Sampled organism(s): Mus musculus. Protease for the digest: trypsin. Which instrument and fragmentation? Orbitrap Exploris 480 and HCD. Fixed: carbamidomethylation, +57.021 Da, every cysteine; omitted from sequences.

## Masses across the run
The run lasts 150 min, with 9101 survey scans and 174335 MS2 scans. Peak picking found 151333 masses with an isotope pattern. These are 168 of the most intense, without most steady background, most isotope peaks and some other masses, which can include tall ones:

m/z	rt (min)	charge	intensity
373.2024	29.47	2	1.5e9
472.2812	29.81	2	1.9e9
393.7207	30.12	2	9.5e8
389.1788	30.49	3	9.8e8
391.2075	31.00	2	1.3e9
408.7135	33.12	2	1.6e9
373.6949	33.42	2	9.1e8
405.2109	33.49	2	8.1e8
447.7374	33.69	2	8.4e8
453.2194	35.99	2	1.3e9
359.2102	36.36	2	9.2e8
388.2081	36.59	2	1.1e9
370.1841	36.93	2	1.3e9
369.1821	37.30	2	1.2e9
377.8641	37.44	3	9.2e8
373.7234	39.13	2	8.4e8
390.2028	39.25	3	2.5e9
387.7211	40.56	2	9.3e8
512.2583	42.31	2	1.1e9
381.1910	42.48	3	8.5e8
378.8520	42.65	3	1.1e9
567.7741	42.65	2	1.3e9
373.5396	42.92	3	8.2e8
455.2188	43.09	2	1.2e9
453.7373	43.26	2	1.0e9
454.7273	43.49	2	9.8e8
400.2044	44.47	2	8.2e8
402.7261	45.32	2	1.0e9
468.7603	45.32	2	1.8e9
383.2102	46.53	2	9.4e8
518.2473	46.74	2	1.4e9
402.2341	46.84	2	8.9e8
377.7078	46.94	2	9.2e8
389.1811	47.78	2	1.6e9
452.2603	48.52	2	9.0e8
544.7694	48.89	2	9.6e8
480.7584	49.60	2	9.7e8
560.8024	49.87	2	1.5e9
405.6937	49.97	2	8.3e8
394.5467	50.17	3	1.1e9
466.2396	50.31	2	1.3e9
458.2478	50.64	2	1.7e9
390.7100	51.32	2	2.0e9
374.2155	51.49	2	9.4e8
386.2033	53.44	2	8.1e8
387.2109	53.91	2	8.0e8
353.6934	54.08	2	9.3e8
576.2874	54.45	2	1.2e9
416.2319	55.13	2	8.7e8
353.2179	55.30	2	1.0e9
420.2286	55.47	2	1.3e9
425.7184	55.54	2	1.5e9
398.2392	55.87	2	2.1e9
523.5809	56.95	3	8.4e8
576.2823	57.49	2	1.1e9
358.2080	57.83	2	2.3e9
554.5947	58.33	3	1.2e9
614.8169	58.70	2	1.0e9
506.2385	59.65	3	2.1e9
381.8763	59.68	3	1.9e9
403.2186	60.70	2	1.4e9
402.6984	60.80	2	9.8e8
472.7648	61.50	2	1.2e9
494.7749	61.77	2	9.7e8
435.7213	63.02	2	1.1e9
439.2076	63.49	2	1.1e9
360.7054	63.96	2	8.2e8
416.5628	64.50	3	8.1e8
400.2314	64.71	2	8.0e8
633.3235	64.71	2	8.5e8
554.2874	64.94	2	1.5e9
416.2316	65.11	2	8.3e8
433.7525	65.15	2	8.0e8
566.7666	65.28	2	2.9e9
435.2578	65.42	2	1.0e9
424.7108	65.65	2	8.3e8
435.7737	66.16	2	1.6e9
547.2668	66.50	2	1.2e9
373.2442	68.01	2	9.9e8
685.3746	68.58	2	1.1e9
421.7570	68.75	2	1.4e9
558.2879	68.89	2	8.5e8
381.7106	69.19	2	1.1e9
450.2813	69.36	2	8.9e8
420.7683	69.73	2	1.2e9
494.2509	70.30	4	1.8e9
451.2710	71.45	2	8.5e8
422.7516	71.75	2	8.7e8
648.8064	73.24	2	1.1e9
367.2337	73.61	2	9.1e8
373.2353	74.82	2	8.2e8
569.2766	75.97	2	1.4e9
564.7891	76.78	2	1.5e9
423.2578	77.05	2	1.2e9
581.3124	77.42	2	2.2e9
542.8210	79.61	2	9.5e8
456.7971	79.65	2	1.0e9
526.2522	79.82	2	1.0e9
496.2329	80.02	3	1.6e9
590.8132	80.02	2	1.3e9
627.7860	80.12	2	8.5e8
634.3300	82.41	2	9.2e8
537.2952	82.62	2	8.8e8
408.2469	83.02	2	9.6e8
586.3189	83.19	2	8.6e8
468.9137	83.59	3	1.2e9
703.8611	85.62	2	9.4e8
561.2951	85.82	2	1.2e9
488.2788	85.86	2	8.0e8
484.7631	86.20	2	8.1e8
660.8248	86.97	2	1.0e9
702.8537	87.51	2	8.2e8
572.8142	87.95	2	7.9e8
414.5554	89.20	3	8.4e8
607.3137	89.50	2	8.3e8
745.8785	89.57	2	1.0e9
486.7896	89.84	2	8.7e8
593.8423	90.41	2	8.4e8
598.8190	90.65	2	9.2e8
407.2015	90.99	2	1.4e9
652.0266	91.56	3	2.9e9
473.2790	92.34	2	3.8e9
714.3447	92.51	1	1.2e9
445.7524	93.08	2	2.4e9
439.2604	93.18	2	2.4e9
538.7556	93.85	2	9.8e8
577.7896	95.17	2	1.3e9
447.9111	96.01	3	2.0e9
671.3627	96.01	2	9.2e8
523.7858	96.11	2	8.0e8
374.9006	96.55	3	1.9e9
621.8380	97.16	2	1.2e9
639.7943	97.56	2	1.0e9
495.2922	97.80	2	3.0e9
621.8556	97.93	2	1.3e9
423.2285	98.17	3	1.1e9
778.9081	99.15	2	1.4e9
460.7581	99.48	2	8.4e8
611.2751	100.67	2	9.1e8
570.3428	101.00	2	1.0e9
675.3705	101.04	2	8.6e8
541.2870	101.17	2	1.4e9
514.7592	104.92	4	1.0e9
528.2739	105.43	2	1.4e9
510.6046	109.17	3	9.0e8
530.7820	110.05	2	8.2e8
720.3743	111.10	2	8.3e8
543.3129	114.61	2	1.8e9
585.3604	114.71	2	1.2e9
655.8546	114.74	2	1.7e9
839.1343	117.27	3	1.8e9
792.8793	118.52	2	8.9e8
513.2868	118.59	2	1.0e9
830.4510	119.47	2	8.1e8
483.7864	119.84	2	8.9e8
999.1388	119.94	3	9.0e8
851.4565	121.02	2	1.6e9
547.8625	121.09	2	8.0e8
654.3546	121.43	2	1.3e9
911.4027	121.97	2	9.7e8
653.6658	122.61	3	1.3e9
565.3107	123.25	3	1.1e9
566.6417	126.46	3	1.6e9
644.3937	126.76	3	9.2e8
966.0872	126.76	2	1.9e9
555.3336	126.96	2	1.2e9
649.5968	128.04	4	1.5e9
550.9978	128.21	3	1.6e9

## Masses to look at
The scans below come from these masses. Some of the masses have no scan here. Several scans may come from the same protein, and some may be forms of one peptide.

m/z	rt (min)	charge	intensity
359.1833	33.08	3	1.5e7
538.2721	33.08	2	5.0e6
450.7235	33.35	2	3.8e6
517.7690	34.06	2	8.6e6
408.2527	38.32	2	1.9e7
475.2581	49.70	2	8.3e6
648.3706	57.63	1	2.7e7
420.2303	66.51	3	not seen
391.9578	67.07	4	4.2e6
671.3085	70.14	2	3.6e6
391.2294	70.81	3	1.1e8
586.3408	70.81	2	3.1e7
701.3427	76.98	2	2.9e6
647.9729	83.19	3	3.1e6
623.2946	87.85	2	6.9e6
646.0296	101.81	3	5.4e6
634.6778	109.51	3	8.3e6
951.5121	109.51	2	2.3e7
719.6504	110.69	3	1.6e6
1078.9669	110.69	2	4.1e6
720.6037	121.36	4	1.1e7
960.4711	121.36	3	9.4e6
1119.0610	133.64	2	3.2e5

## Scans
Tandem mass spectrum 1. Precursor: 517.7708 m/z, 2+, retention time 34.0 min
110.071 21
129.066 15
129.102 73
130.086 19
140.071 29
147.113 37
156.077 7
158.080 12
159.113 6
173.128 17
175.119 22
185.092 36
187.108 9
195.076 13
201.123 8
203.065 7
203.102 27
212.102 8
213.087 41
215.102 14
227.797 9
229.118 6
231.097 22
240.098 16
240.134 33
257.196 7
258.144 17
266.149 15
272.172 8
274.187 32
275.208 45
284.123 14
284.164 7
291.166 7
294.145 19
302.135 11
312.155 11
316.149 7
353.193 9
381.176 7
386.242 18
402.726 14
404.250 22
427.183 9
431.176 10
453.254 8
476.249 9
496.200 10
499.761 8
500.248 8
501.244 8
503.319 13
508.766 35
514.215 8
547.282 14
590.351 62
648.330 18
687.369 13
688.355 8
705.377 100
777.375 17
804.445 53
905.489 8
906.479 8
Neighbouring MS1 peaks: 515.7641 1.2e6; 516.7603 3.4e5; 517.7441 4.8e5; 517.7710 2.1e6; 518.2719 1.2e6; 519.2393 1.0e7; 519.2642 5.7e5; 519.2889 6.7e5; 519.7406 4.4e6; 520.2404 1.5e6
Fragment annotation:
m/z 147.113: y1
m/z 275.208: y2
m/z 404.250: y3
m/z 503.319: y4
m/z 590.351: y5
m/z 705.377: y6
m/z 353.193: y6++
m/z 804.445: y7
m/z 402.726: y7++
m/z 905.489: y8
m/z 453.254: y8++
m/z 231.097: b2
m/z 129.102: y1-H2O
m/z 130.086: y1-NH3
m/z 257.196: y2-H2O
m/z 386.242: y3-H2O
m/z 687.369: y6-H2O
m/z 688.355: y6-NH3
m/z 213.087: b2-H2O
m/z 312.155: b3-H2O
m/z 427.183: b4-H2O
m/z 514.215: b5-H2O
m/z 203.102: a2
m/z 508.766: p-H2O++
m/z 159.113: internal-SV-CO
m/z 173.128: internal-TV-CO
m/z 187.108: internal-SV
m/z 201.123: internal-TV
m/z 203.065: internal-DS
m/z 215.102: internal-VD
m/z 229.118: internal-VE
m/z 240.134: internal-EK-H2O
m/z 258.144: internal-EK
m/z 284.123: internal-VDS-H2O
m/z 302.135: internal-VDS
m/z 316.149: internal-TVD
m/z 431.176: internal-DSVE
Assignment: ETVDSVEKK (confidence 99%)
Source protein: Laminin subunit beta-1 (Lamb1, P02469)

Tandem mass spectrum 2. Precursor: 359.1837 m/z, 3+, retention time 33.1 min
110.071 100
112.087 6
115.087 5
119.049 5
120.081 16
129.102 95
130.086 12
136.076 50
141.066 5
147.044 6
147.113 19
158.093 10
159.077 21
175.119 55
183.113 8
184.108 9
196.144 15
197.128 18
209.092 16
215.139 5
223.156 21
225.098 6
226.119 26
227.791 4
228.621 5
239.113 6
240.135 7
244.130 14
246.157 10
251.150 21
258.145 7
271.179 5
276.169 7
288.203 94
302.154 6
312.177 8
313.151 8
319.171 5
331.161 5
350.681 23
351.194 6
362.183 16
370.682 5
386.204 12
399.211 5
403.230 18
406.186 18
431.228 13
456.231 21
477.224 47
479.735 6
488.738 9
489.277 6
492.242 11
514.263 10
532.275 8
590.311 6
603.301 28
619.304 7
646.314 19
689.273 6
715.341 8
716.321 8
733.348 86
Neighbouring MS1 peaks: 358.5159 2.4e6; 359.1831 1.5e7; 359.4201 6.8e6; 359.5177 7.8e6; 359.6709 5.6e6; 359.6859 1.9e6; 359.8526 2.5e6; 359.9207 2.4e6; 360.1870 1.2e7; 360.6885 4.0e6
Fragment annotation:
m/z 175.119: y1
m/z 288.203: y2
m/z 403.230: y3
m/z 532.275: y4
m/z 646.314: y5
m/z 733.348: y6
m/z 431.228: y7++
m/z 488.738: y8++
m/z 158.093: y1-NH3
m/z 271.179: y2-NH3
m/z 386.204: y3-NH3
m/z 514.263: y4-H2O
m/z 715.341: y6-H2O
m/z 716.321: y6-NH3
m/z 479.735: y8-H2O++
m/z 313.151: internal-DKS-H2O
m/z 331.161: internal-DKS
m/z 112.087: Imm-R-NH3
Assignment: VDKSNEDLR (confidence 99%)
Source protein: Laminin subunit beta-1 (Lamb1, P02469)

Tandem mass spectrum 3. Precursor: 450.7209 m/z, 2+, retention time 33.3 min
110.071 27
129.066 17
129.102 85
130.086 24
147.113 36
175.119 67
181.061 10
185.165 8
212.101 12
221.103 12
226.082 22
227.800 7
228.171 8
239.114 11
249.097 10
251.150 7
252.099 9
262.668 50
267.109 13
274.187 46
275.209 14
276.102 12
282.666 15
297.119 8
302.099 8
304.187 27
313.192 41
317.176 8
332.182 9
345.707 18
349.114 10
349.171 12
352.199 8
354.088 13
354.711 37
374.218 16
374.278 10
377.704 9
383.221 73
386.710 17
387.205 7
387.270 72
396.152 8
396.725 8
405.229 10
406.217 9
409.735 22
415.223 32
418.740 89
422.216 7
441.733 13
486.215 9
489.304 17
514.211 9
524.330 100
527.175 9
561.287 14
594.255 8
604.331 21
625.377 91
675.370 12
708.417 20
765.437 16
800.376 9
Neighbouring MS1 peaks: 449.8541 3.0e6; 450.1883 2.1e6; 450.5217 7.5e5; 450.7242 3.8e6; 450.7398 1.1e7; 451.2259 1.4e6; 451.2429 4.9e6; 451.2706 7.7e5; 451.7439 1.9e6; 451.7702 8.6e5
Fragment annotation:
m/z 147.113: y1
m/z 275.209: y2
m/z 374.278: y3
m/z 489.304: y4
m/z 604.331: y5
m/z 675.370: y6
m/z 226.082: b2
m/z 297.119: b3
m/z 527.175: b5
m/z 129.102: y1-H2O
m/z 130.086: y1-NH3
Assignment: (pyro)-QNADDVKK (confidence 90%)
Source protein: Laminin subunit beta-1 (Lamb1, P02469)
Likely also present: AGM(ox)THIVR (2+, m/z 450.74): b2 129.066, y1 175.119, y2 274.187, b3 276.102, y3 387.270, b5 514.211, y4 524.330, y5 625.377

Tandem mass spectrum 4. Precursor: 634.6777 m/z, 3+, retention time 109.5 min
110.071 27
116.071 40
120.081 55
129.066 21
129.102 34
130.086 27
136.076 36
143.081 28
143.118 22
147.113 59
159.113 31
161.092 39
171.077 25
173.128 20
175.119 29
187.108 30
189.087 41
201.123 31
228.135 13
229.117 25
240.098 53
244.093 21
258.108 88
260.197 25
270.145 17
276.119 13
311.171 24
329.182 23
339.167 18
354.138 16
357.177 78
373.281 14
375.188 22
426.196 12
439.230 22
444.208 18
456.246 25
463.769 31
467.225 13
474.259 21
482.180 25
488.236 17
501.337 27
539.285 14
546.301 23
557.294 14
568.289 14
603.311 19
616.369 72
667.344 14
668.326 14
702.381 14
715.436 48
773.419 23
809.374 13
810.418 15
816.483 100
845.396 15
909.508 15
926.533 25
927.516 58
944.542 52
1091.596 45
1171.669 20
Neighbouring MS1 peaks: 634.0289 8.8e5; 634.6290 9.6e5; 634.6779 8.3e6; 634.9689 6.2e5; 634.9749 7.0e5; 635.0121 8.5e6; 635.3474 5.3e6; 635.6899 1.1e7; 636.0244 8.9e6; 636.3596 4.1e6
Fragment annotation:
m/z 147.113: y1
m/z 260.197: y2
m/z 373.281: y3
m/z 501.337: y4
m/z 616.369: y5
m/z 715.436: y6
m/z 816.483: y7
m/z 944.542: y8
m/z 1171.669: y11
m/z 189.087: b2
m/z 276.119: b3
m/z 375.188: b4
m/z 474.259: b5
m/z 845.396: b9
m/z 129.102: y1-H2O
m/z 130.086: y1-NH3
m/z 926.533: y8-H2O
m/z 927.516: y8-NH3
m/z 463.769: y8-H2O++
m/z 171.077: b2-H2O
m/z 258.108: b3-H2O
m/z 357.177: b4-H2O
m/z 456.246: b5-H2O
m/z 161.092: a2
m/z 159.113: internal-SV-CO
m/z 173.128: internal-TV-CO
m/z 187.108: internal-SV
m/z 201.123: internal-TV
m/z 228.135: internal-GGI
m/z 229.117: internal-VE
m/z 244.093: internal-DQ
m/z 311.171: internal-QTV-H2O
m/z 329.182: internal-QTV
m/z 444.208: internal-QTVD
Assignment: STSVVEQGGIQTVDQLIK (confidence 99%)
Source protein: Programmed cell death 6-interacting protein (Pdcd6ip, Q9WU78)

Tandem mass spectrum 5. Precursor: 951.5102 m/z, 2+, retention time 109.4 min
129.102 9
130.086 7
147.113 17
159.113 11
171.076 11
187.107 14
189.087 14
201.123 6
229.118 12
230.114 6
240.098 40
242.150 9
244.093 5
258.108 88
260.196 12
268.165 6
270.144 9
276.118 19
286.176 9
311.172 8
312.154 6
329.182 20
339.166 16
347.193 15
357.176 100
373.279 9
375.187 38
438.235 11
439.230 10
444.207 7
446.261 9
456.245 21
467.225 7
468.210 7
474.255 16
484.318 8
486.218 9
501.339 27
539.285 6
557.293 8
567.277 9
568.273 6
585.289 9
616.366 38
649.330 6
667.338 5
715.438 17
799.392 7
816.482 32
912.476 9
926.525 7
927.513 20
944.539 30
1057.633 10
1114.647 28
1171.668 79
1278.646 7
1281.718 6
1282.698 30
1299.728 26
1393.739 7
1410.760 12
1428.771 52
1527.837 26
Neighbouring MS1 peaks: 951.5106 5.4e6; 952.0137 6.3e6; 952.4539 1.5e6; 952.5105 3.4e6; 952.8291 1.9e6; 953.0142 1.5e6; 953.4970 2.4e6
Same neutral mass as scan 4, in a different charge state and at about the same time. Recurring here: scan 4's y2, y3, y4, y5, y6, y7, y8 and y11.
Fragment annotation:
m/z 147.113: y1
m/z 260.196: y2
m/z 373.279: y3
m/z 501.339: y4
m/z 616.366: y5
m/z 715.438: y6
m/z 816.482: y7
m/z 944.539: y8
m/z 1057.633: y9
m/z 1114.647: y10
m/z 1171.668: y11
m/z 1299.728: y12
m/z 1428.771: y13
m/z 1527.837: y14
m/z 189.087: b2
m/z 276.118: b3
m/z 375.187: b4
m/z 474.255: b5
m/z 129.102: y1-H2O
m/z 130.086: y1-NH3
m/z 926.525: y8-H2O
m/z 927.513: y8-NH3
m/z 1281.718: y12-H2O
m/z 1282.698: y12-NH3
m/z 1410.760: y13-H2O
m/z 171.076: b2-H2O
m/z 258.108: b3-H2O
m/z 357.176: b4-H2O
m/z 456.245: b5-H2O
m/z 585.289: b6-H2O
m/z 347.193: a4
m/z 446.261: a5
m/z 159.113: internal-SV-CO
m/z 187.107: internal-SV
m/z 201.123: internal-TV
m/z 229.118: internal-VE
m/z 230.114: internal-QT
m/z 242.150: internal-IQ
m/z 244.093: internal-DQ
m/z 268.165: internal-SVV-H2O
m/z 286.176: internal-SVV
m/z 311.172: internal-QTV-H2O
m/z 329.182: internal-QTV
m/z 444.207: internal-QTVD
Assignment: STSVVEQGGIQTVDQLIK (confidence 99%)
Source protein: Programmed cell death 6-interacting protein (Pdcd6ip, Q9WU78)

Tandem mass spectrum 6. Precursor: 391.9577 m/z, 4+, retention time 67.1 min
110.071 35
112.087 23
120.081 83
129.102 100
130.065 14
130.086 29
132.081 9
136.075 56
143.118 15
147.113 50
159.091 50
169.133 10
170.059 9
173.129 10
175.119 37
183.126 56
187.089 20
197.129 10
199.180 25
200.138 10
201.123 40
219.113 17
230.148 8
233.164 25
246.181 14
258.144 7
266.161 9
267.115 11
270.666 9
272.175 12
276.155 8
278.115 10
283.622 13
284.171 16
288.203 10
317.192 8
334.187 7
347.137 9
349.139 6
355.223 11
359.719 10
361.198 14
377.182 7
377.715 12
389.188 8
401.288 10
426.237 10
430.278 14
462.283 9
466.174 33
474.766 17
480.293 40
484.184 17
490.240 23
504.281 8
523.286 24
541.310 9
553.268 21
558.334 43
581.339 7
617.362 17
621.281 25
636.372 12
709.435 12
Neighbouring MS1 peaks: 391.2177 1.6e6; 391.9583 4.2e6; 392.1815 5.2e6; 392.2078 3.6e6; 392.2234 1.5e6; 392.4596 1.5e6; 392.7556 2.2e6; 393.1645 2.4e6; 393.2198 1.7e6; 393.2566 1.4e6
Fragment annotation: -
Assignment: no peptide assigned

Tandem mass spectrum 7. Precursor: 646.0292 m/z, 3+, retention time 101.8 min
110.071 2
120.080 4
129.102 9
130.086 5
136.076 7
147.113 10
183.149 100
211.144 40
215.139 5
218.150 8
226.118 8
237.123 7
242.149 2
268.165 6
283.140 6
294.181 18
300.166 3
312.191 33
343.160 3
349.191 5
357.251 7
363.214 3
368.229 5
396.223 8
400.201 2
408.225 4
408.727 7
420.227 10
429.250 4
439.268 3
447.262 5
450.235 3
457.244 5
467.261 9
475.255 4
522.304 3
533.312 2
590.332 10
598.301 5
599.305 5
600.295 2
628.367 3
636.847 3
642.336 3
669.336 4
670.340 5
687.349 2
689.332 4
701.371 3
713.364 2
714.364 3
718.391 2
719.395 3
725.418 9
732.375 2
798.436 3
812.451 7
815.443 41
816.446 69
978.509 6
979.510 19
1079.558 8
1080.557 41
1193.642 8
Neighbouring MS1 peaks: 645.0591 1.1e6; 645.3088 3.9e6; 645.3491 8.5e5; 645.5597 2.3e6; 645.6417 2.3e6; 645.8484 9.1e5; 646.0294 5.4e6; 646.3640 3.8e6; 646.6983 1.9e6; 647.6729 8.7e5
Fragment annotation:
m/z 147.113: y1
m/z 357.251: y3
m/z 628.367: y6
m/z 725.418: y7
m/z 363.214: y7++
m/z 343.160: b3
m/z 812.451: b7
m/z 129.102: y1-H2O
m/z 130.086: y1-NH3
m/z 1193.642: b11-H2O
Assignment: VNEIKDILAQSPAAEPLK (confidence 90%)
Source protein: Laminin subunit beta-1 (Lamb1, P02469)

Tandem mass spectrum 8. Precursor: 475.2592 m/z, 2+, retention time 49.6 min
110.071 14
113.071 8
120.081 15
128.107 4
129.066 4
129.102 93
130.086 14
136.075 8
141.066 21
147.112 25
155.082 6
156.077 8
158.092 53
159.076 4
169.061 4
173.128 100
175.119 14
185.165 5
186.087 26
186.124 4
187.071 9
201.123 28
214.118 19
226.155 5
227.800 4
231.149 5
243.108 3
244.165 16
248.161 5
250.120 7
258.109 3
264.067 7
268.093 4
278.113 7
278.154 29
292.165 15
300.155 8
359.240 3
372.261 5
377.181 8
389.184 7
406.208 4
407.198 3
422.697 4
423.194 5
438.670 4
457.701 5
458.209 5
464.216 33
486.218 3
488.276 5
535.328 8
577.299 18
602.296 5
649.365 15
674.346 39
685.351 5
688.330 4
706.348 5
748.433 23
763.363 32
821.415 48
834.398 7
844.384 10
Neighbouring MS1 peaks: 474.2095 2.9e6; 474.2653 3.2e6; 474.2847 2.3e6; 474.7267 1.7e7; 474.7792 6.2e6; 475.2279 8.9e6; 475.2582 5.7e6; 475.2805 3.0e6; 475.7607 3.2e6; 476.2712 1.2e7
Fragment annotation:
m/z 175.119: y1
m/z 359.240: y3
m/z 674.346: y6
m/z 821.415: y7
m/z 158.092: y1-NH3
m/z 120.081: Imm-F
Assignment: KFGEEIAR (confidence 90%)
Source protein: Programmed cell death 6-interacting protein (Pdcd6ip, Q9WU78)
Likely also present: NAGEIGEMK (2+, m/z 474.73): y1 147.112, b2 186.087, b3 243.108, y2 278.154, y3 407.198, y4 464.216, y5 577.299, y6 706.348, y7 763.363, y8 834.398

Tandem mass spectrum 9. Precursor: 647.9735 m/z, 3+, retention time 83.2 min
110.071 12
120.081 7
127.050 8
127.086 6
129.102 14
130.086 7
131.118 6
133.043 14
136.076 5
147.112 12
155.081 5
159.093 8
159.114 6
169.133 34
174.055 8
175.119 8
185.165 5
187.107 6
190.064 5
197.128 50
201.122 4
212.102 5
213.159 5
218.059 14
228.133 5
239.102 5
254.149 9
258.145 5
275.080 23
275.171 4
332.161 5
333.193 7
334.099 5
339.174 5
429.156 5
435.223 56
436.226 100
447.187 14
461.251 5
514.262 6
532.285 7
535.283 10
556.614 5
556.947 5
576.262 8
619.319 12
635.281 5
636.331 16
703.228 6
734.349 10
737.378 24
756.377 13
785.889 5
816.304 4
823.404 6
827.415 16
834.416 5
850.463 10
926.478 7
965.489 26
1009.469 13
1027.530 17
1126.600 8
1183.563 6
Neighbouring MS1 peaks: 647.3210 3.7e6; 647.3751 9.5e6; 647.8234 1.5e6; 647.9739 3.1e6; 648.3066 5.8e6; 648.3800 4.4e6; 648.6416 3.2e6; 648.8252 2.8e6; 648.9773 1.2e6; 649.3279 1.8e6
Fragment annotation:
m/z 147.112: y1
m/z 275.171: y2
m/z 461.251: y3
m/z 532.285: y4
m/z 619.319: y5
m/z 756.377: y6
m/z 827.415: y7
m/z 926.478: y8
m/z 1027.530: y9
m/z 1126.600: y10
m/z 785.889: y15++
m/z 834.416: y16++
m/z 556.614: y16+++
m/z 218.059: b2
m/z 275.080: b3
m/z 429.156: b5
m/z 703.228: b8
m/z 816.304: b9
m/z 129.102: y1-H2O
m/z 130.086: y1-NH3
m/z 258.145: y2-NH3
m/z 133.043: a1
m/z 190.064: a2
m/z 212.102: internal-GGP
m/z 228.133: internal-GGL
m/z 110.071: Imm-H
m/z 159.093: Imm-W
m/z 556.947: y16+++ M+1
Assignment: CGGPGCGGLVTVAHSAWQK (confidence 99%)
Source protein: Laminin subunit beta-1 (Lamb1, P02469)

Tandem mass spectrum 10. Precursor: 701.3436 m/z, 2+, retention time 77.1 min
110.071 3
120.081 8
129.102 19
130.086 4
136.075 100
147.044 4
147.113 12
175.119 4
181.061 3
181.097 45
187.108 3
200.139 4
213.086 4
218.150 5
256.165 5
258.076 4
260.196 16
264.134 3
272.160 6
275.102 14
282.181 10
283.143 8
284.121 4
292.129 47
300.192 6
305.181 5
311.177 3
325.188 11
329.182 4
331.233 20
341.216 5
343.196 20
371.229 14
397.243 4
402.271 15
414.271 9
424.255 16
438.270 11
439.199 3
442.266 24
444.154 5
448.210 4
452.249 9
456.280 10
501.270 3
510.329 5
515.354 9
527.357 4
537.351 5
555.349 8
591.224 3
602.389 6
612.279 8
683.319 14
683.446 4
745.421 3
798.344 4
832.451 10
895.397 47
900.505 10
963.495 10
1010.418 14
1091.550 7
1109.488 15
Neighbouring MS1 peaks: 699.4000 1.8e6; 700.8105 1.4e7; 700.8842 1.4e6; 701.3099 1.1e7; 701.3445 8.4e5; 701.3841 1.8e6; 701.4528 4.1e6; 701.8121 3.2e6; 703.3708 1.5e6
Fragment annotation:
m/z 175.119: y1
m/z 745.421: y6
m/z 832.451: y7
m/z 963.495: y8
m/z 1091.550: y9
m/z 439.199: b3
m/z 283.143: a2
m/z 329.182: internal-AEK
m/z 120.081: Imm-F
m/z 136.075: Imm-Y
Assignment: YFQMSLEAEKR (confidence 99%)
Source protein: Laminin subunit beta-1 (Lamb1, P02469)
Likely also present: YQVDPDACFSAK (2+, m/z 700.81): y1 147.113, y2 218.150, b2 292.129, y3 305.181, y4 452.249, y5 612.279, y6 683.319, y7 798.344, y8 895.397, y10 1109.488

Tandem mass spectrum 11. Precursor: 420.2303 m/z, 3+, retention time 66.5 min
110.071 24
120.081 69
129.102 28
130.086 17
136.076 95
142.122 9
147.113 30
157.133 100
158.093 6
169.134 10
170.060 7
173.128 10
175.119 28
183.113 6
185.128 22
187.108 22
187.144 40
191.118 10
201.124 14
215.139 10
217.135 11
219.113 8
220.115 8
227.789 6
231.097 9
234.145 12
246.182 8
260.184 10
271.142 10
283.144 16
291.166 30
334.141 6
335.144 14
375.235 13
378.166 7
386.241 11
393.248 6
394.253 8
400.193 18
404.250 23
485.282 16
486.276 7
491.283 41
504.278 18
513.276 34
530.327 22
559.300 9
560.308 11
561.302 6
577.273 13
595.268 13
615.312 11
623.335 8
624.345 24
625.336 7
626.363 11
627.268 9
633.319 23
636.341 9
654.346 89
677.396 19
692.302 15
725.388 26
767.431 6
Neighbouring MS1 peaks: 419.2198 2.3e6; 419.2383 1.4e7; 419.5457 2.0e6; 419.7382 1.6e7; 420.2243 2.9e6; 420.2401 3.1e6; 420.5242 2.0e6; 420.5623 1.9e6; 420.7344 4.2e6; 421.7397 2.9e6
Fragment annotation:
m/z 175.119: y1
m/z 375.235: y3
m/z 504.278: y4
m/z 633.319: y5
m/z 400.193: b3
m/z 513.276: b4
m/z 626.363: b5
m/z 158.093: y1-NH3
m/z 615.312: y5-H2O
m/z 485.282: a4
Assignment: NREILEESLR (confidence 90%)
Source protein: Programmed cell death 6-interacting protein (Pdcd6ip, Q9WU78)

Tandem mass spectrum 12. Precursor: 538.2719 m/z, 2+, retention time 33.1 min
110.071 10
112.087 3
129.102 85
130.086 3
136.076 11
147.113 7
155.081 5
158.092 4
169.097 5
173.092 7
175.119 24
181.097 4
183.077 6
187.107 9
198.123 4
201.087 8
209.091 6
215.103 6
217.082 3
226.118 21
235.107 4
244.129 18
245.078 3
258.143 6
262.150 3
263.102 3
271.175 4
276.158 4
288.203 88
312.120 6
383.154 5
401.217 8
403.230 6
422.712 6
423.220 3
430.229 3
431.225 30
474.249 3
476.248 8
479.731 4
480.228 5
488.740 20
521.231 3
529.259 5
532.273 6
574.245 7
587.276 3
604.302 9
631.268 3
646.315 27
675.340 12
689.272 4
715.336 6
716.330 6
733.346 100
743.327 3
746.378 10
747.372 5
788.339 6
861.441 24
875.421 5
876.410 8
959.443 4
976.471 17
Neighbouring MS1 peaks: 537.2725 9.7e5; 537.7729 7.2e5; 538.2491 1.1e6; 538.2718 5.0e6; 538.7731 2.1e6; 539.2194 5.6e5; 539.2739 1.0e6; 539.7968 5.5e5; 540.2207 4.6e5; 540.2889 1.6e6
Same neutral mass as scan 2, in a different charge state and at about the same time. Shared peaks include that scan's y1, y2, y3, y4, y5, y6, y7++ and y8++.
Fragment annotation:
m/z 175.119: y1
m/z 288.203: y2
m/z 403.230: y3
m/z 532.273: y4
m/z 646.315: y5
m/z 733.346: y6
m/z 861.441: y7
m/z 431.225: y7++
m/z 976.471: y8
m/z 488.740: y8++
m/z 215.103: b2
m/z 430.229: b4
m/z 788.339: b7
m/z 158.092: y1-NH3
m/z 271.175: y2-NH3
m/z 715.336: y6-H2O
m/z 422.712: y7-NH3++
m/z 959.443: y8-NH3
m/z 479.731: y8-H2O++
m/z 480.228: y8-NH3++
m/z 187.107: a2
m/z 217.082: internal-ED-CO
m/z 244.129: internal-DK
m/z 245.078: internal-ED
m/z 112.087: Imm-R-NH3
Assignment: VDKSNEDLR (confidence 99%)
Source protein: Laminin subunit beta-1 (Lamb1, P02469)

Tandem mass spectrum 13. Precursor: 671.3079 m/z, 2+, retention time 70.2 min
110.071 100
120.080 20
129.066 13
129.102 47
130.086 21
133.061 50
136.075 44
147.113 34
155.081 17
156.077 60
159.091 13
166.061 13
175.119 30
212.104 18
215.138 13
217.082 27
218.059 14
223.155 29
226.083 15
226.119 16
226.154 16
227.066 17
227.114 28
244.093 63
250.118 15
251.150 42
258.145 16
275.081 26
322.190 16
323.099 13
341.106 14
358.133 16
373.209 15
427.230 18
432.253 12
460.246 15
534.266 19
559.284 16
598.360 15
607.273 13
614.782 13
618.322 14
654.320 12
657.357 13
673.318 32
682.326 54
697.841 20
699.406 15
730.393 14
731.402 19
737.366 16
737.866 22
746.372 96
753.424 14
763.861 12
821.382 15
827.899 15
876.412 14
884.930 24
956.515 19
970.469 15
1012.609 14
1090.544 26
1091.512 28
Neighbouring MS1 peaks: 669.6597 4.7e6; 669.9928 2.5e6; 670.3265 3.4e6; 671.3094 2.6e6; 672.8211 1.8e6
Compared with scan 9, this peptide measures about 600.30 Da lighter. Shared peaks include scan 9's b2 and b3. Shifted by that mass, divided by the ion's charge: scan 9's y6 to 156.077 (y1 here), y7 to 227.114 (y2 here), y9 to 427.230 (y4 here), y16++ to 534.266 (y11++ here).
Fragment annotation:
m/z 156.077: y1
m/z 227.114: y2
m/z 427.230: y4
m/z 753.424: y8
m/z 970.469: y10
m/z 534.266: y11++
m/z 218.059: b2
m/z 275.081: b3
m/z 110.071: Imm-H
Assignment: CGGPGCGGLVTVAH (confidence 99%)
Source protein: Laminin subunit beta-1 (Lamb1, P02469)

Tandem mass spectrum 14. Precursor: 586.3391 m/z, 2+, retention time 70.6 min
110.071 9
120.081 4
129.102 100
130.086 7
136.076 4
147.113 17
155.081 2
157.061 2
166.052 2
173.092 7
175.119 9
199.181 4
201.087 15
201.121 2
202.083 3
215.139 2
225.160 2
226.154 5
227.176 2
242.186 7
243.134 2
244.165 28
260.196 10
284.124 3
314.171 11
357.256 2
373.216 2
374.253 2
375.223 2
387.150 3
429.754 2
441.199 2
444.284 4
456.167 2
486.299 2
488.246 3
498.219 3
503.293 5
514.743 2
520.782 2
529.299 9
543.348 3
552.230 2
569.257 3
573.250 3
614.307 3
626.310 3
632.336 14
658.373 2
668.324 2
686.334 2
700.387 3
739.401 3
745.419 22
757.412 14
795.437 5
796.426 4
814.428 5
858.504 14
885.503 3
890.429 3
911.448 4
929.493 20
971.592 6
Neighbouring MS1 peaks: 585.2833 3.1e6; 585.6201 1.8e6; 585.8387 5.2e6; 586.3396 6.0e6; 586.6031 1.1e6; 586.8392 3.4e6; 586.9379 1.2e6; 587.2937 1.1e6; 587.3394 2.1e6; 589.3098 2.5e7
Fragment annotation:
m/z 175.119: y1
m/z 374.253: y3
m/z 503.293: y4
m/z 632.336: y5
m/z 745.419: y6
m/z 373.216: y6++
m/z 858.504: y7
m/z 429.754: y7++
m/z 971.592: y8
m/z 486.299: y8++
m/z 201.087: b2
m/z 314.171: b3
m/z 173.092: a2
Assignment: AELLLEEAKR (confidence 99%)
Source protein: Laminin subunit beta-1 (Lamb1, P02469)

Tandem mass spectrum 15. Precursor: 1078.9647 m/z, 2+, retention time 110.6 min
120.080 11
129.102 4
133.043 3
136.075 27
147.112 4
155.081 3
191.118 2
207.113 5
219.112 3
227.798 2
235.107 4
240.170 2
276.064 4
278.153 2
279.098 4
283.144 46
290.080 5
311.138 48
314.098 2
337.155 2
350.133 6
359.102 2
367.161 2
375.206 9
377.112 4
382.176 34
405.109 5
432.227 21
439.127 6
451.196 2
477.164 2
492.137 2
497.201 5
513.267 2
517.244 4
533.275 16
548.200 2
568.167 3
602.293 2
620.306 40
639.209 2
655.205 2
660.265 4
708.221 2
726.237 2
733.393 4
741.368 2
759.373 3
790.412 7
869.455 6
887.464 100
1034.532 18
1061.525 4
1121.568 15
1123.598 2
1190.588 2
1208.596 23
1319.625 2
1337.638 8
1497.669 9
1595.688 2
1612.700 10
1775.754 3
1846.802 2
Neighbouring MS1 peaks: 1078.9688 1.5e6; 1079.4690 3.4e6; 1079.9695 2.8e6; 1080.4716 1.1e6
Fragment annotation:
m/z 147.112: y1
m/z 278.153: y2
m/z 375.206: y3
m/z 432.227: y4
m/z 533.275: y5
m/z 620.306: y6
m/z 733.393: y7
m/z 790.412: y8
m/z 887.464: y9
m/z 1034.532: y10
m/z 1121.568: y11
m/z 1208.596: y12
m/z 1337.638: y13
m/z 1497.669: y14
m/z 1612.700: y15
m/z 1775.754: y16
m/z 1846.802: y17
m/z 311.138: b2
m/z 382.176: b3
m/z 660.265: b5
m/z 129.102: y1-H2O
m/z 602.293: y6-H2O
m/z 869.455: y9-H2O
m/z 1190.588: y12-H2O
m/z 1319.625: y13-H2O
m/z 283.144: a2
m/z 155.081: internal-PG
m/z 191.118: internal-FA-CO
m/z 207.113: internal-AY-CO
m/z 219.112: internal-FA
m/z 235.107: internal-AY
m/z 276.064: internal-DC
m/z 279.098: internal-YD
m/z 290.080: internal-CE
m/z 350.133: internal-AYD
m/z 359.102: internal-CES-H2O
m/z 377.112: internal-CES
m/z 405.109: internal-DCE
m/z 439.127: internal-YDC
m/z 492.137: internal-DCES
m/z 497.201: internal-FAYD
m/z 513.267: internal-PGISTG
m/z 568.167: internal-YDCE
m/z 120.080: Imm-F
m/z 133.043: Imm-C(cam)
m/z 136.075: Imm-Y
Assignment: YFAYDCESSFPGISTGPMK (confidence 99%)
Source protein: Laminin subunit beta-1 (Lamb1, P02469)

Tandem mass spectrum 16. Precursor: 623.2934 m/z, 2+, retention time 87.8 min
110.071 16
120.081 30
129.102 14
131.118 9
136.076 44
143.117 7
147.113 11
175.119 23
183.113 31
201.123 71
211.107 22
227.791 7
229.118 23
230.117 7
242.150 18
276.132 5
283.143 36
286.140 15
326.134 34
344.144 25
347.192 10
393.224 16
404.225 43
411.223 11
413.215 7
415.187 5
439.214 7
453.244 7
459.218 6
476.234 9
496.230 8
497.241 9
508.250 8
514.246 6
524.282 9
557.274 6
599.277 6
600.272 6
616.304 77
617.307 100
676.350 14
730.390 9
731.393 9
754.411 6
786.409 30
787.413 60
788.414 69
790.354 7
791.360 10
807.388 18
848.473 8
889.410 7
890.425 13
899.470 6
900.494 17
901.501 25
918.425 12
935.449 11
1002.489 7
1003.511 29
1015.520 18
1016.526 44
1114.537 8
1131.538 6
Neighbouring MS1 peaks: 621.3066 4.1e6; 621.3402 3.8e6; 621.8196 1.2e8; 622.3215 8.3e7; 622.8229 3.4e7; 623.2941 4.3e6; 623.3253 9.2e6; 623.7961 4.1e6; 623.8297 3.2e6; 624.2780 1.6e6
Against scan 10, the neutral mass is about 156.10 Da lighter. Shifted by that mass: that scan's y7 to 676.350 (y6 here), y8 to 807.388 (y7 here), y9 to 935.449 (y8 here).
Fragment annotation:
m/z 147.113: y1
m/z 347.192: y3
m/z 476.234: y4
m/z 676.350: y6
m/z 807.388: y7
m/z 935.449: y8
m/z 129.102: y1-H2O
m/z 918.425: y8-NH3
m/z 459.218: y8-H2O++
m/z 283.143: a2
m/z 120.081: Imm-F
m/z 136.076: Imm-Y
Assignment: YFQMSLEAEK (confidence 99%)
Source protein: Laminin subunit beta-1 (Lamb1, P02469)

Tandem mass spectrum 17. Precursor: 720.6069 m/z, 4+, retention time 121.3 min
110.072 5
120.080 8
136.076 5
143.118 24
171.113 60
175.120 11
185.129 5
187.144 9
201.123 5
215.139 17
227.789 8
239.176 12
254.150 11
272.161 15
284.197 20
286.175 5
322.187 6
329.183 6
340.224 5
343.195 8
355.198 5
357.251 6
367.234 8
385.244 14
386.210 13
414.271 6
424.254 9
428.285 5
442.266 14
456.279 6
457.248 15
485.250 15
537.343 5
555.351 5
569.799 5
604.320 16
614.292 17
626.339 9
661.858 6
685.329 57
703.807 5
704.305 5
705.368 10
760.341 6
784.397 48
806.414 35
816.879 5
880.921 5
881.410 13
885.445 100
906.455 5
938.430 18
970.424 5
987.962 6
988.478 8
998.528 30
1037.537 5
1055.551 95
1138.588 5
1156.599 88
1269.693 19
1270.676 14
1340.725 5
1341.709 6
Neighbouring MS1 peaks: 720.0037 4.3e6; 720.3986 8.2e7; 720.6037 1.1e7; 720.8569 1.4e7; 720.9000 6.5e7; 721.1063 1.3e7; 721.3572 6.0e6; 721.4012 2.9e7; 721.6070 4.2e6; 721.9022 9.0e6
Fragment annotation:
m/z 175.120: y1
m/z 386.210: y3
m/z 457.248: y4
m/z 604.320: y5
m/z 705.368: y6
m/z 806.414: y7
m/z 970.424: b8
m/z 703.807: b12++
m/z 760.341: b13++
m/z 816.879: b14++
m/z 881.410: b15++
m/z 938.430: b16++
m/z 987.962: b17++
m/z 110.072: Imm-H
m/z 120.080: Imm-F
m/z 136.076: Imm-Y
m/z 704.305: b12++ M+1
Assignment: DPYHETLNPDSHLIENVVTTFAPNR (confidence 99%)
Source protein: Laminin subunit beta-1 (Lamb1, P02469)
Likely also present: VALTGLTVAEYFR (2+, m/z 720.39): b2 171.113, b3 284.197, y2 322.187, b4 385.244, b5 442.266, y3 485.250, b6 555.351, y4 614.292, y5 685.329, y6 784.397, y7 885.445, y8 998.528, y9 1055.551, y10 1156.599, y12 1340.725

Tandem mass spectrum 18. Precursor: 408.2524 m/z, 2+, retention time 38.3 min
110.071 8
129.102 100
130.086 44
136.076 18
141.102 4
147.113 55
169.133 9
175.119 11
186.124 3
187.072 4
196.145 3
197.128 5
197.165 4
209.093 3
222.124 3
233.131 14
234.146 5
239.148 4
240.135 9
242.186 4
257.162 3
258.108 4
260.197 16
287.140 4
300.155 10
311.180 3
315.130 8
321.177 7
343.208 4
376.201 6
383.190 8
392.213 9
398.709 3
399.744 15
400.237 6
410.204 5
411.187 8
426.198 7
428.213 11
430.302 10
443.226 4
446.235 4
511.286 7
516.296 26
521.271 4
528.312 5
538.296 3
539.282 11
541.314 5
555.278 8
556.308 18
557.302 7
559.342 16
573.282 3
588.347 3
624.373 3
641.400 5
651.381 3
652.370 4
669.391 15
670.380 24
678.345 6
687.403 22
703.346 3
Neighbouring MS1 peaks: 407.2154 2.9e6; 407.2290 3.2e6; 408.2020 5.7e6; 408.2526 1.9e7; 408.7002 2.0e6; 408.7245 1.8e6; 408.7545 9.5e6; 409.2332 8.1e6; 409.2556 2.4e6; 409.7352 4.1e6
Fragment annotation:
m/z 147.113: y1
m/z 260.197: y2
m/z 430.302: y4
m/z 559.342: y5
m/z 687.403: y6
m/z 257.162: b2
m/z 443.226: b4
m/z 556.308: b5
m/z 669.391: b6
m/z 129.102: y1-H2O
m/z 130.086: y1-NH3
m/z 242.186: y2-H2O
m/z 670.380: y6-NH3
m/z 239.148: b2-H2O
m/z 240.135: b2-NH3
m/z 426.198: b4-NH3
m/z 538.296: b5-H2O
m/z 539.282: b5-NH3
m/z 651.381: b6-H2O
m/z 652.370: b6-NH3
m/z 528.312: a5
m/z 641.400: a6
m/z 399.744: p-NH3++
m/z 187.072: internal-EG
m/z 258.108: internal-QE
m/z 300.155: internal-EGL
m/z 315.130: internal-QEG
m/z 428.213: internal-QEGL
Assignment: KQEGLLK (confidence 99%)
Source protein: Programmed cell death 6-interacting protein (Pdcd6ip, Q9WU78)

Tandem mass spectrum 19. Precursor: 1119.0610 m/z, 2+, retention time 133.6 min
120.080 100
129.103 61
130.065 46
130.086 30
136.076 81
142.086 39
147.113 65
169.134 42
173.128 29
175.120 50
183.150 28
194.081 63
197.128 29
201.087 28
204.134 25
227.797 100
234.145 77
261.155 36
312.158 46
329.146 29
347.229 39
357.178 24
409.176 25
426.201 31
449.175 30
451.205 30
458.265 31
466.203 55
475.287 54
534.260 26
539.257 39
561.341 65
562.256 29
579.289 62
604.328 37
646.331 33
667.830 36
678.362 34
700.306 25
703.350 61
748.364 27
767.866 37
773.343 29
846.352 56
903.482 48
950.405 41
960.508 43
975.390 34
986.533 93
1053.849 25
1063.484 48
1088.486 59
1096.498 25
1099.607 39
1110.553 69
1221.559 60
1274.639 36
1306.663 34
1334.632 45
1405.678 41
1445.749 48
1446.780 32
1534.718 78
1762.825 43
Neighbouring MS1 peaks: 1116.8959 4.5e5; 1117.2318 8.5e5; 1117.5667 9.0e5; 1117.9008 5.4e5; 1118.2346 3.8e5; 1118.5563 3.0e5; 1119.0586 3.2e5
Fragment annotation:
m/z 147.113: y1
m/z 234.145: y2
m/z 347.229: y3
m/z 475.287: y4
m/z 604.328: y5
m/z 903.482: y8
m/z 960.508: y17++
m/z 950.405: b8
m/z 1063.484: b9
m/z 1221.559: b11
m/z 1334.632: b12
m/z 667.830: b12++
m/z 1405.678: b13
m/z 703.350: b13++
m/z 1534.718: b14
m/z 767.866: b14++
m/z 1762.825: b16
m/z 129.103: y1-H2O
m/z 130.086: y1-NH3
m/z 458.265: y4-NH3
m/z 1110.553: p-NH3++
m/z 357.178: internal-VEQ
m/z 120.080: Imm-F
Assignment: AMDFDRDVLSALAEVEQLSK (confidence 99%)
Source protein: Laminin subunit beta-1 (Lamb1, P02469)

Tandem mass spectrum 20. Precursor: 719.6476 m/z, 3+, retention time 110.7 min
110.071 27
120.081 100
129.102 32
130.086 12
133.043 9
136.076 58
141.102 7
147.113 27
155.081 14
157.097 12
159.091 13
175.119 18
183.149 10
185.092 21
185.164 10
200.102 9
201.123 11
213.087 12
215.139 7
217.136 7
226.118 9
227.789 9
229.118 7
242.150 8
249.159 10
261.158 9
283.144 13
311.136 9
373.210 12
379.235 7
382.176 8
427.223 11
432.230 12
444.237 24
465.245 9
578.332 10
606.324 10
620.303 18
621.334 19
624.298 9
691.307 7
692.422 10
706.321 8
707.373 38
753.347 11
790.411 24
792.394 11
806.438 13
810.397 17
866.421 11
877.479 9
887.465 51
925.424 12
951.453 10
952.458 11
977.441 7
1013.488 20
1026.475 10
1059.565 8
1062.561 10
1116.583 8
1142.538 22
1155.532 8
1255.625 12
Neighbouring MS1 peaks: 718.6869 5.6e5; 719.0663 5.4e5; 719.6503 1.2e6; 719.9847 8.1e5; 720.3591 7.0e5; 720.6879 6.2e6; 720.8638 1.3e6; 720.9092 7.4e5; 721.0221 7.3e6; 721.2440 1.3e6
The same neutral mass as scan 15, at another charge and at about the same time. Shared peaks include that scan's b2, b3, y1, y4, y6, y8 and y9.
Fragment annotation:
m/z 147.113: y1
m/z 432.230: y4
m/z 620.303: y6
m/z 790.411: y8
m/z 887.465: y9
m/z 444.237: y9++
m/z 311.136: b2
m/z 382.176: b3
m/z 129.102: y1-H2O
m/z 130.086: y1-NH3
m/z 283.144: a2
m/z 120.081: Imm-F
m/z 133.043: Imm-C(cam)
m/z 136.076: Imm-Y
Assignment: YFAYDCESSFPGISTGPMK (confidence 90%)
Source protein: Laminin subunit beta-1 (Lamb1, P02469)

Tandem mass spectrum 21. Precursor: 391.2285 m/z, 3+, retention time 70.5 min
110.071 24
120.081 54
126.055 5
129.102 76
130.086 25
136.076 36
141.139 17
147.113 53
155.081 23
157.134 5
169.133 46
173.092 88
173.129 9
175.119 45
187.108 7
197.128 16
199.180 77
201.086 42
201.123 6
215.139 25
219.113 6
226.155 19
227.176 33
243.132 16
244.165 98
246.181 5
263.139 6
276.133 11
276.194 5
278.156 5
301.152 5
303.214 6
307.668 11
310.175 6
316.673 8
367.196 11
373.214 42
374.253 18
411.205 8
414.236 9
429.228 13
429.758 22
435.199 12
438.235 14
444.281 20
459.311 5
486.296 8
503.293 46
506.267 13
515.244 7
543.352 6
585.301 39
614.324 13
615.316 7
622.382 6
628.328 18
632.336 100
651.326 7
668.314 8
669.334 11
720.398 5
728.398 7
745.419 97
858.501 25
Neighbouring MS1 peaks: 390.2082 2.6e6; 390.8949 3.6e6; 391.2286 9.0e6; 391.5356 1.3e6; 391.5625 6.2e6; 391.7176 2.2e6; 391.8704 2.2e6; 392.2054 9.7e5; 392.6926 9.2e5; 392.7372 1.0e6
The same neutral mass as scan 14, in a different charge state and at about the same time. The peaks in common include scan 14's y3, y4, y5, y6, y6++, y7, y7++ and y8++.
Fragment annotation:
m/z 175.119: y1
m/z 303.214: y2
m/z 374.253: y3
m/z 503.293: y4
m/z 632.336: y5
m/z 316.673: y5++
m/z 745.419: y6
m/z 373.214: y6++
m/z 858.501: y7
m/z 429.758: y7++
m/z 486.296: y8++
m/z 201.086: b2
m/z 614.324: y5-H2O
m/z 615.316: y5-NH3
m/z 307.668: y5-H2O++
m/z 728.398: y6-NH3
m/z 173.092: a2
Assignment: AELLLEEAKR (confidence 99%)
Source protein: Laminin subunit beta-1 (Lamb1, P02469)
Likely also present: LKGDVDVSLPK (3+, m/z 390.90): y1 147.113, y2 244.165, b4 414.236, y4 444.281, y5 543.352, b6 628.328

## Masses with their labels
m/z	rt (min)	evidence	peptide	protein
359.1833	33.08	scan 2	VDKSNEDLR	Lamb1
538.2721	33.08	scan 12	VDKSNEDLR	Lamb1
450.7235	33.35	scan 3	(pyro)-QNADDVKK	Lamb1
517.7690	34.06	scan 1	ETVDSVEKK	Lamb1
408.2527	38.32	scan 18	KQEGLLK	Pdcd6ip
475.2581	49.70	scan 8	KFGEEIAR	Pdcd6ip
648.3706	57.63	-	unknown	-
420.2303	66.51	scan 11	NREILEESLR	Pdcd6ip
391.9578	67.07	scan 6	unknown	-
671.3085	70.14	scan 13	CGGPGCGGLVTVAH	Lamb1
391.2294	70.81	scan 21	AELLLEEAKR	Lamb1
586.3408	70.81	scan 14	AELLLEEAKR	Lamb1
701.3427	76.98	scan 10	YFQMSLEAEKR	Lamb1
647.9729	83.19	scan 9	CGGPGCGGLVTVAHSAWQK	Lamb1
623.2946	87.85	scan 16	YFQMSLEAEK	Lamb1
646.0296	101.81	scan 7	VNEIKDILAQSPAAEPLK	Lamb1
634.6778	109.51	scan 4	STSVVEQGGIQTVDQLIK	Pdcd6ip
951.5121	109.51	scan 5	STSVVEQGGIQTVDQLIK	Pdcd6ip
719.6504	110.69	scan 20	YFAYDCESSFPGISTGPMK	Lamb1
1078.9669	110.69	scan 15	YFAYDCESSFPGISTGPMK	Lamb1
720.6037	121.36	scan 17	DPYHETLNPDSHLIENVVTTFAPNR	Lamb1
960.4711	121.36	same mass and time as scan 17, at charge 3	DPYHETLNPDSHLIENVVTTFAPNR	Lamb1
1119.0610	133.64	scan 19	AMDFDRDVLSALAEVEQLSK	Lamb1

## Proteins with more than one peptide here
- Scans 1, 2, 3, 7, 9, 10, 12, 13, 14, 15, 16, 17, 19, 20 and 21: 12 peptides of Laminin subunit beta-1 (Lamb1, P02469). These scans cover residues 83-107, 165-183, 1218-1244, 1324-1334, 1425-1463, 1493-1501, 1571-1580 and 1681-1688 of its 1786 residues.
- Scans 4, 5, 8, 11 and 18: 4 peptides of Programmed cell death 6-interacting protein (Pdcd6ip, Q9WU78). These scans cover residues 269-276, 421-438, 447-456 and 621-627 of its 869 residues.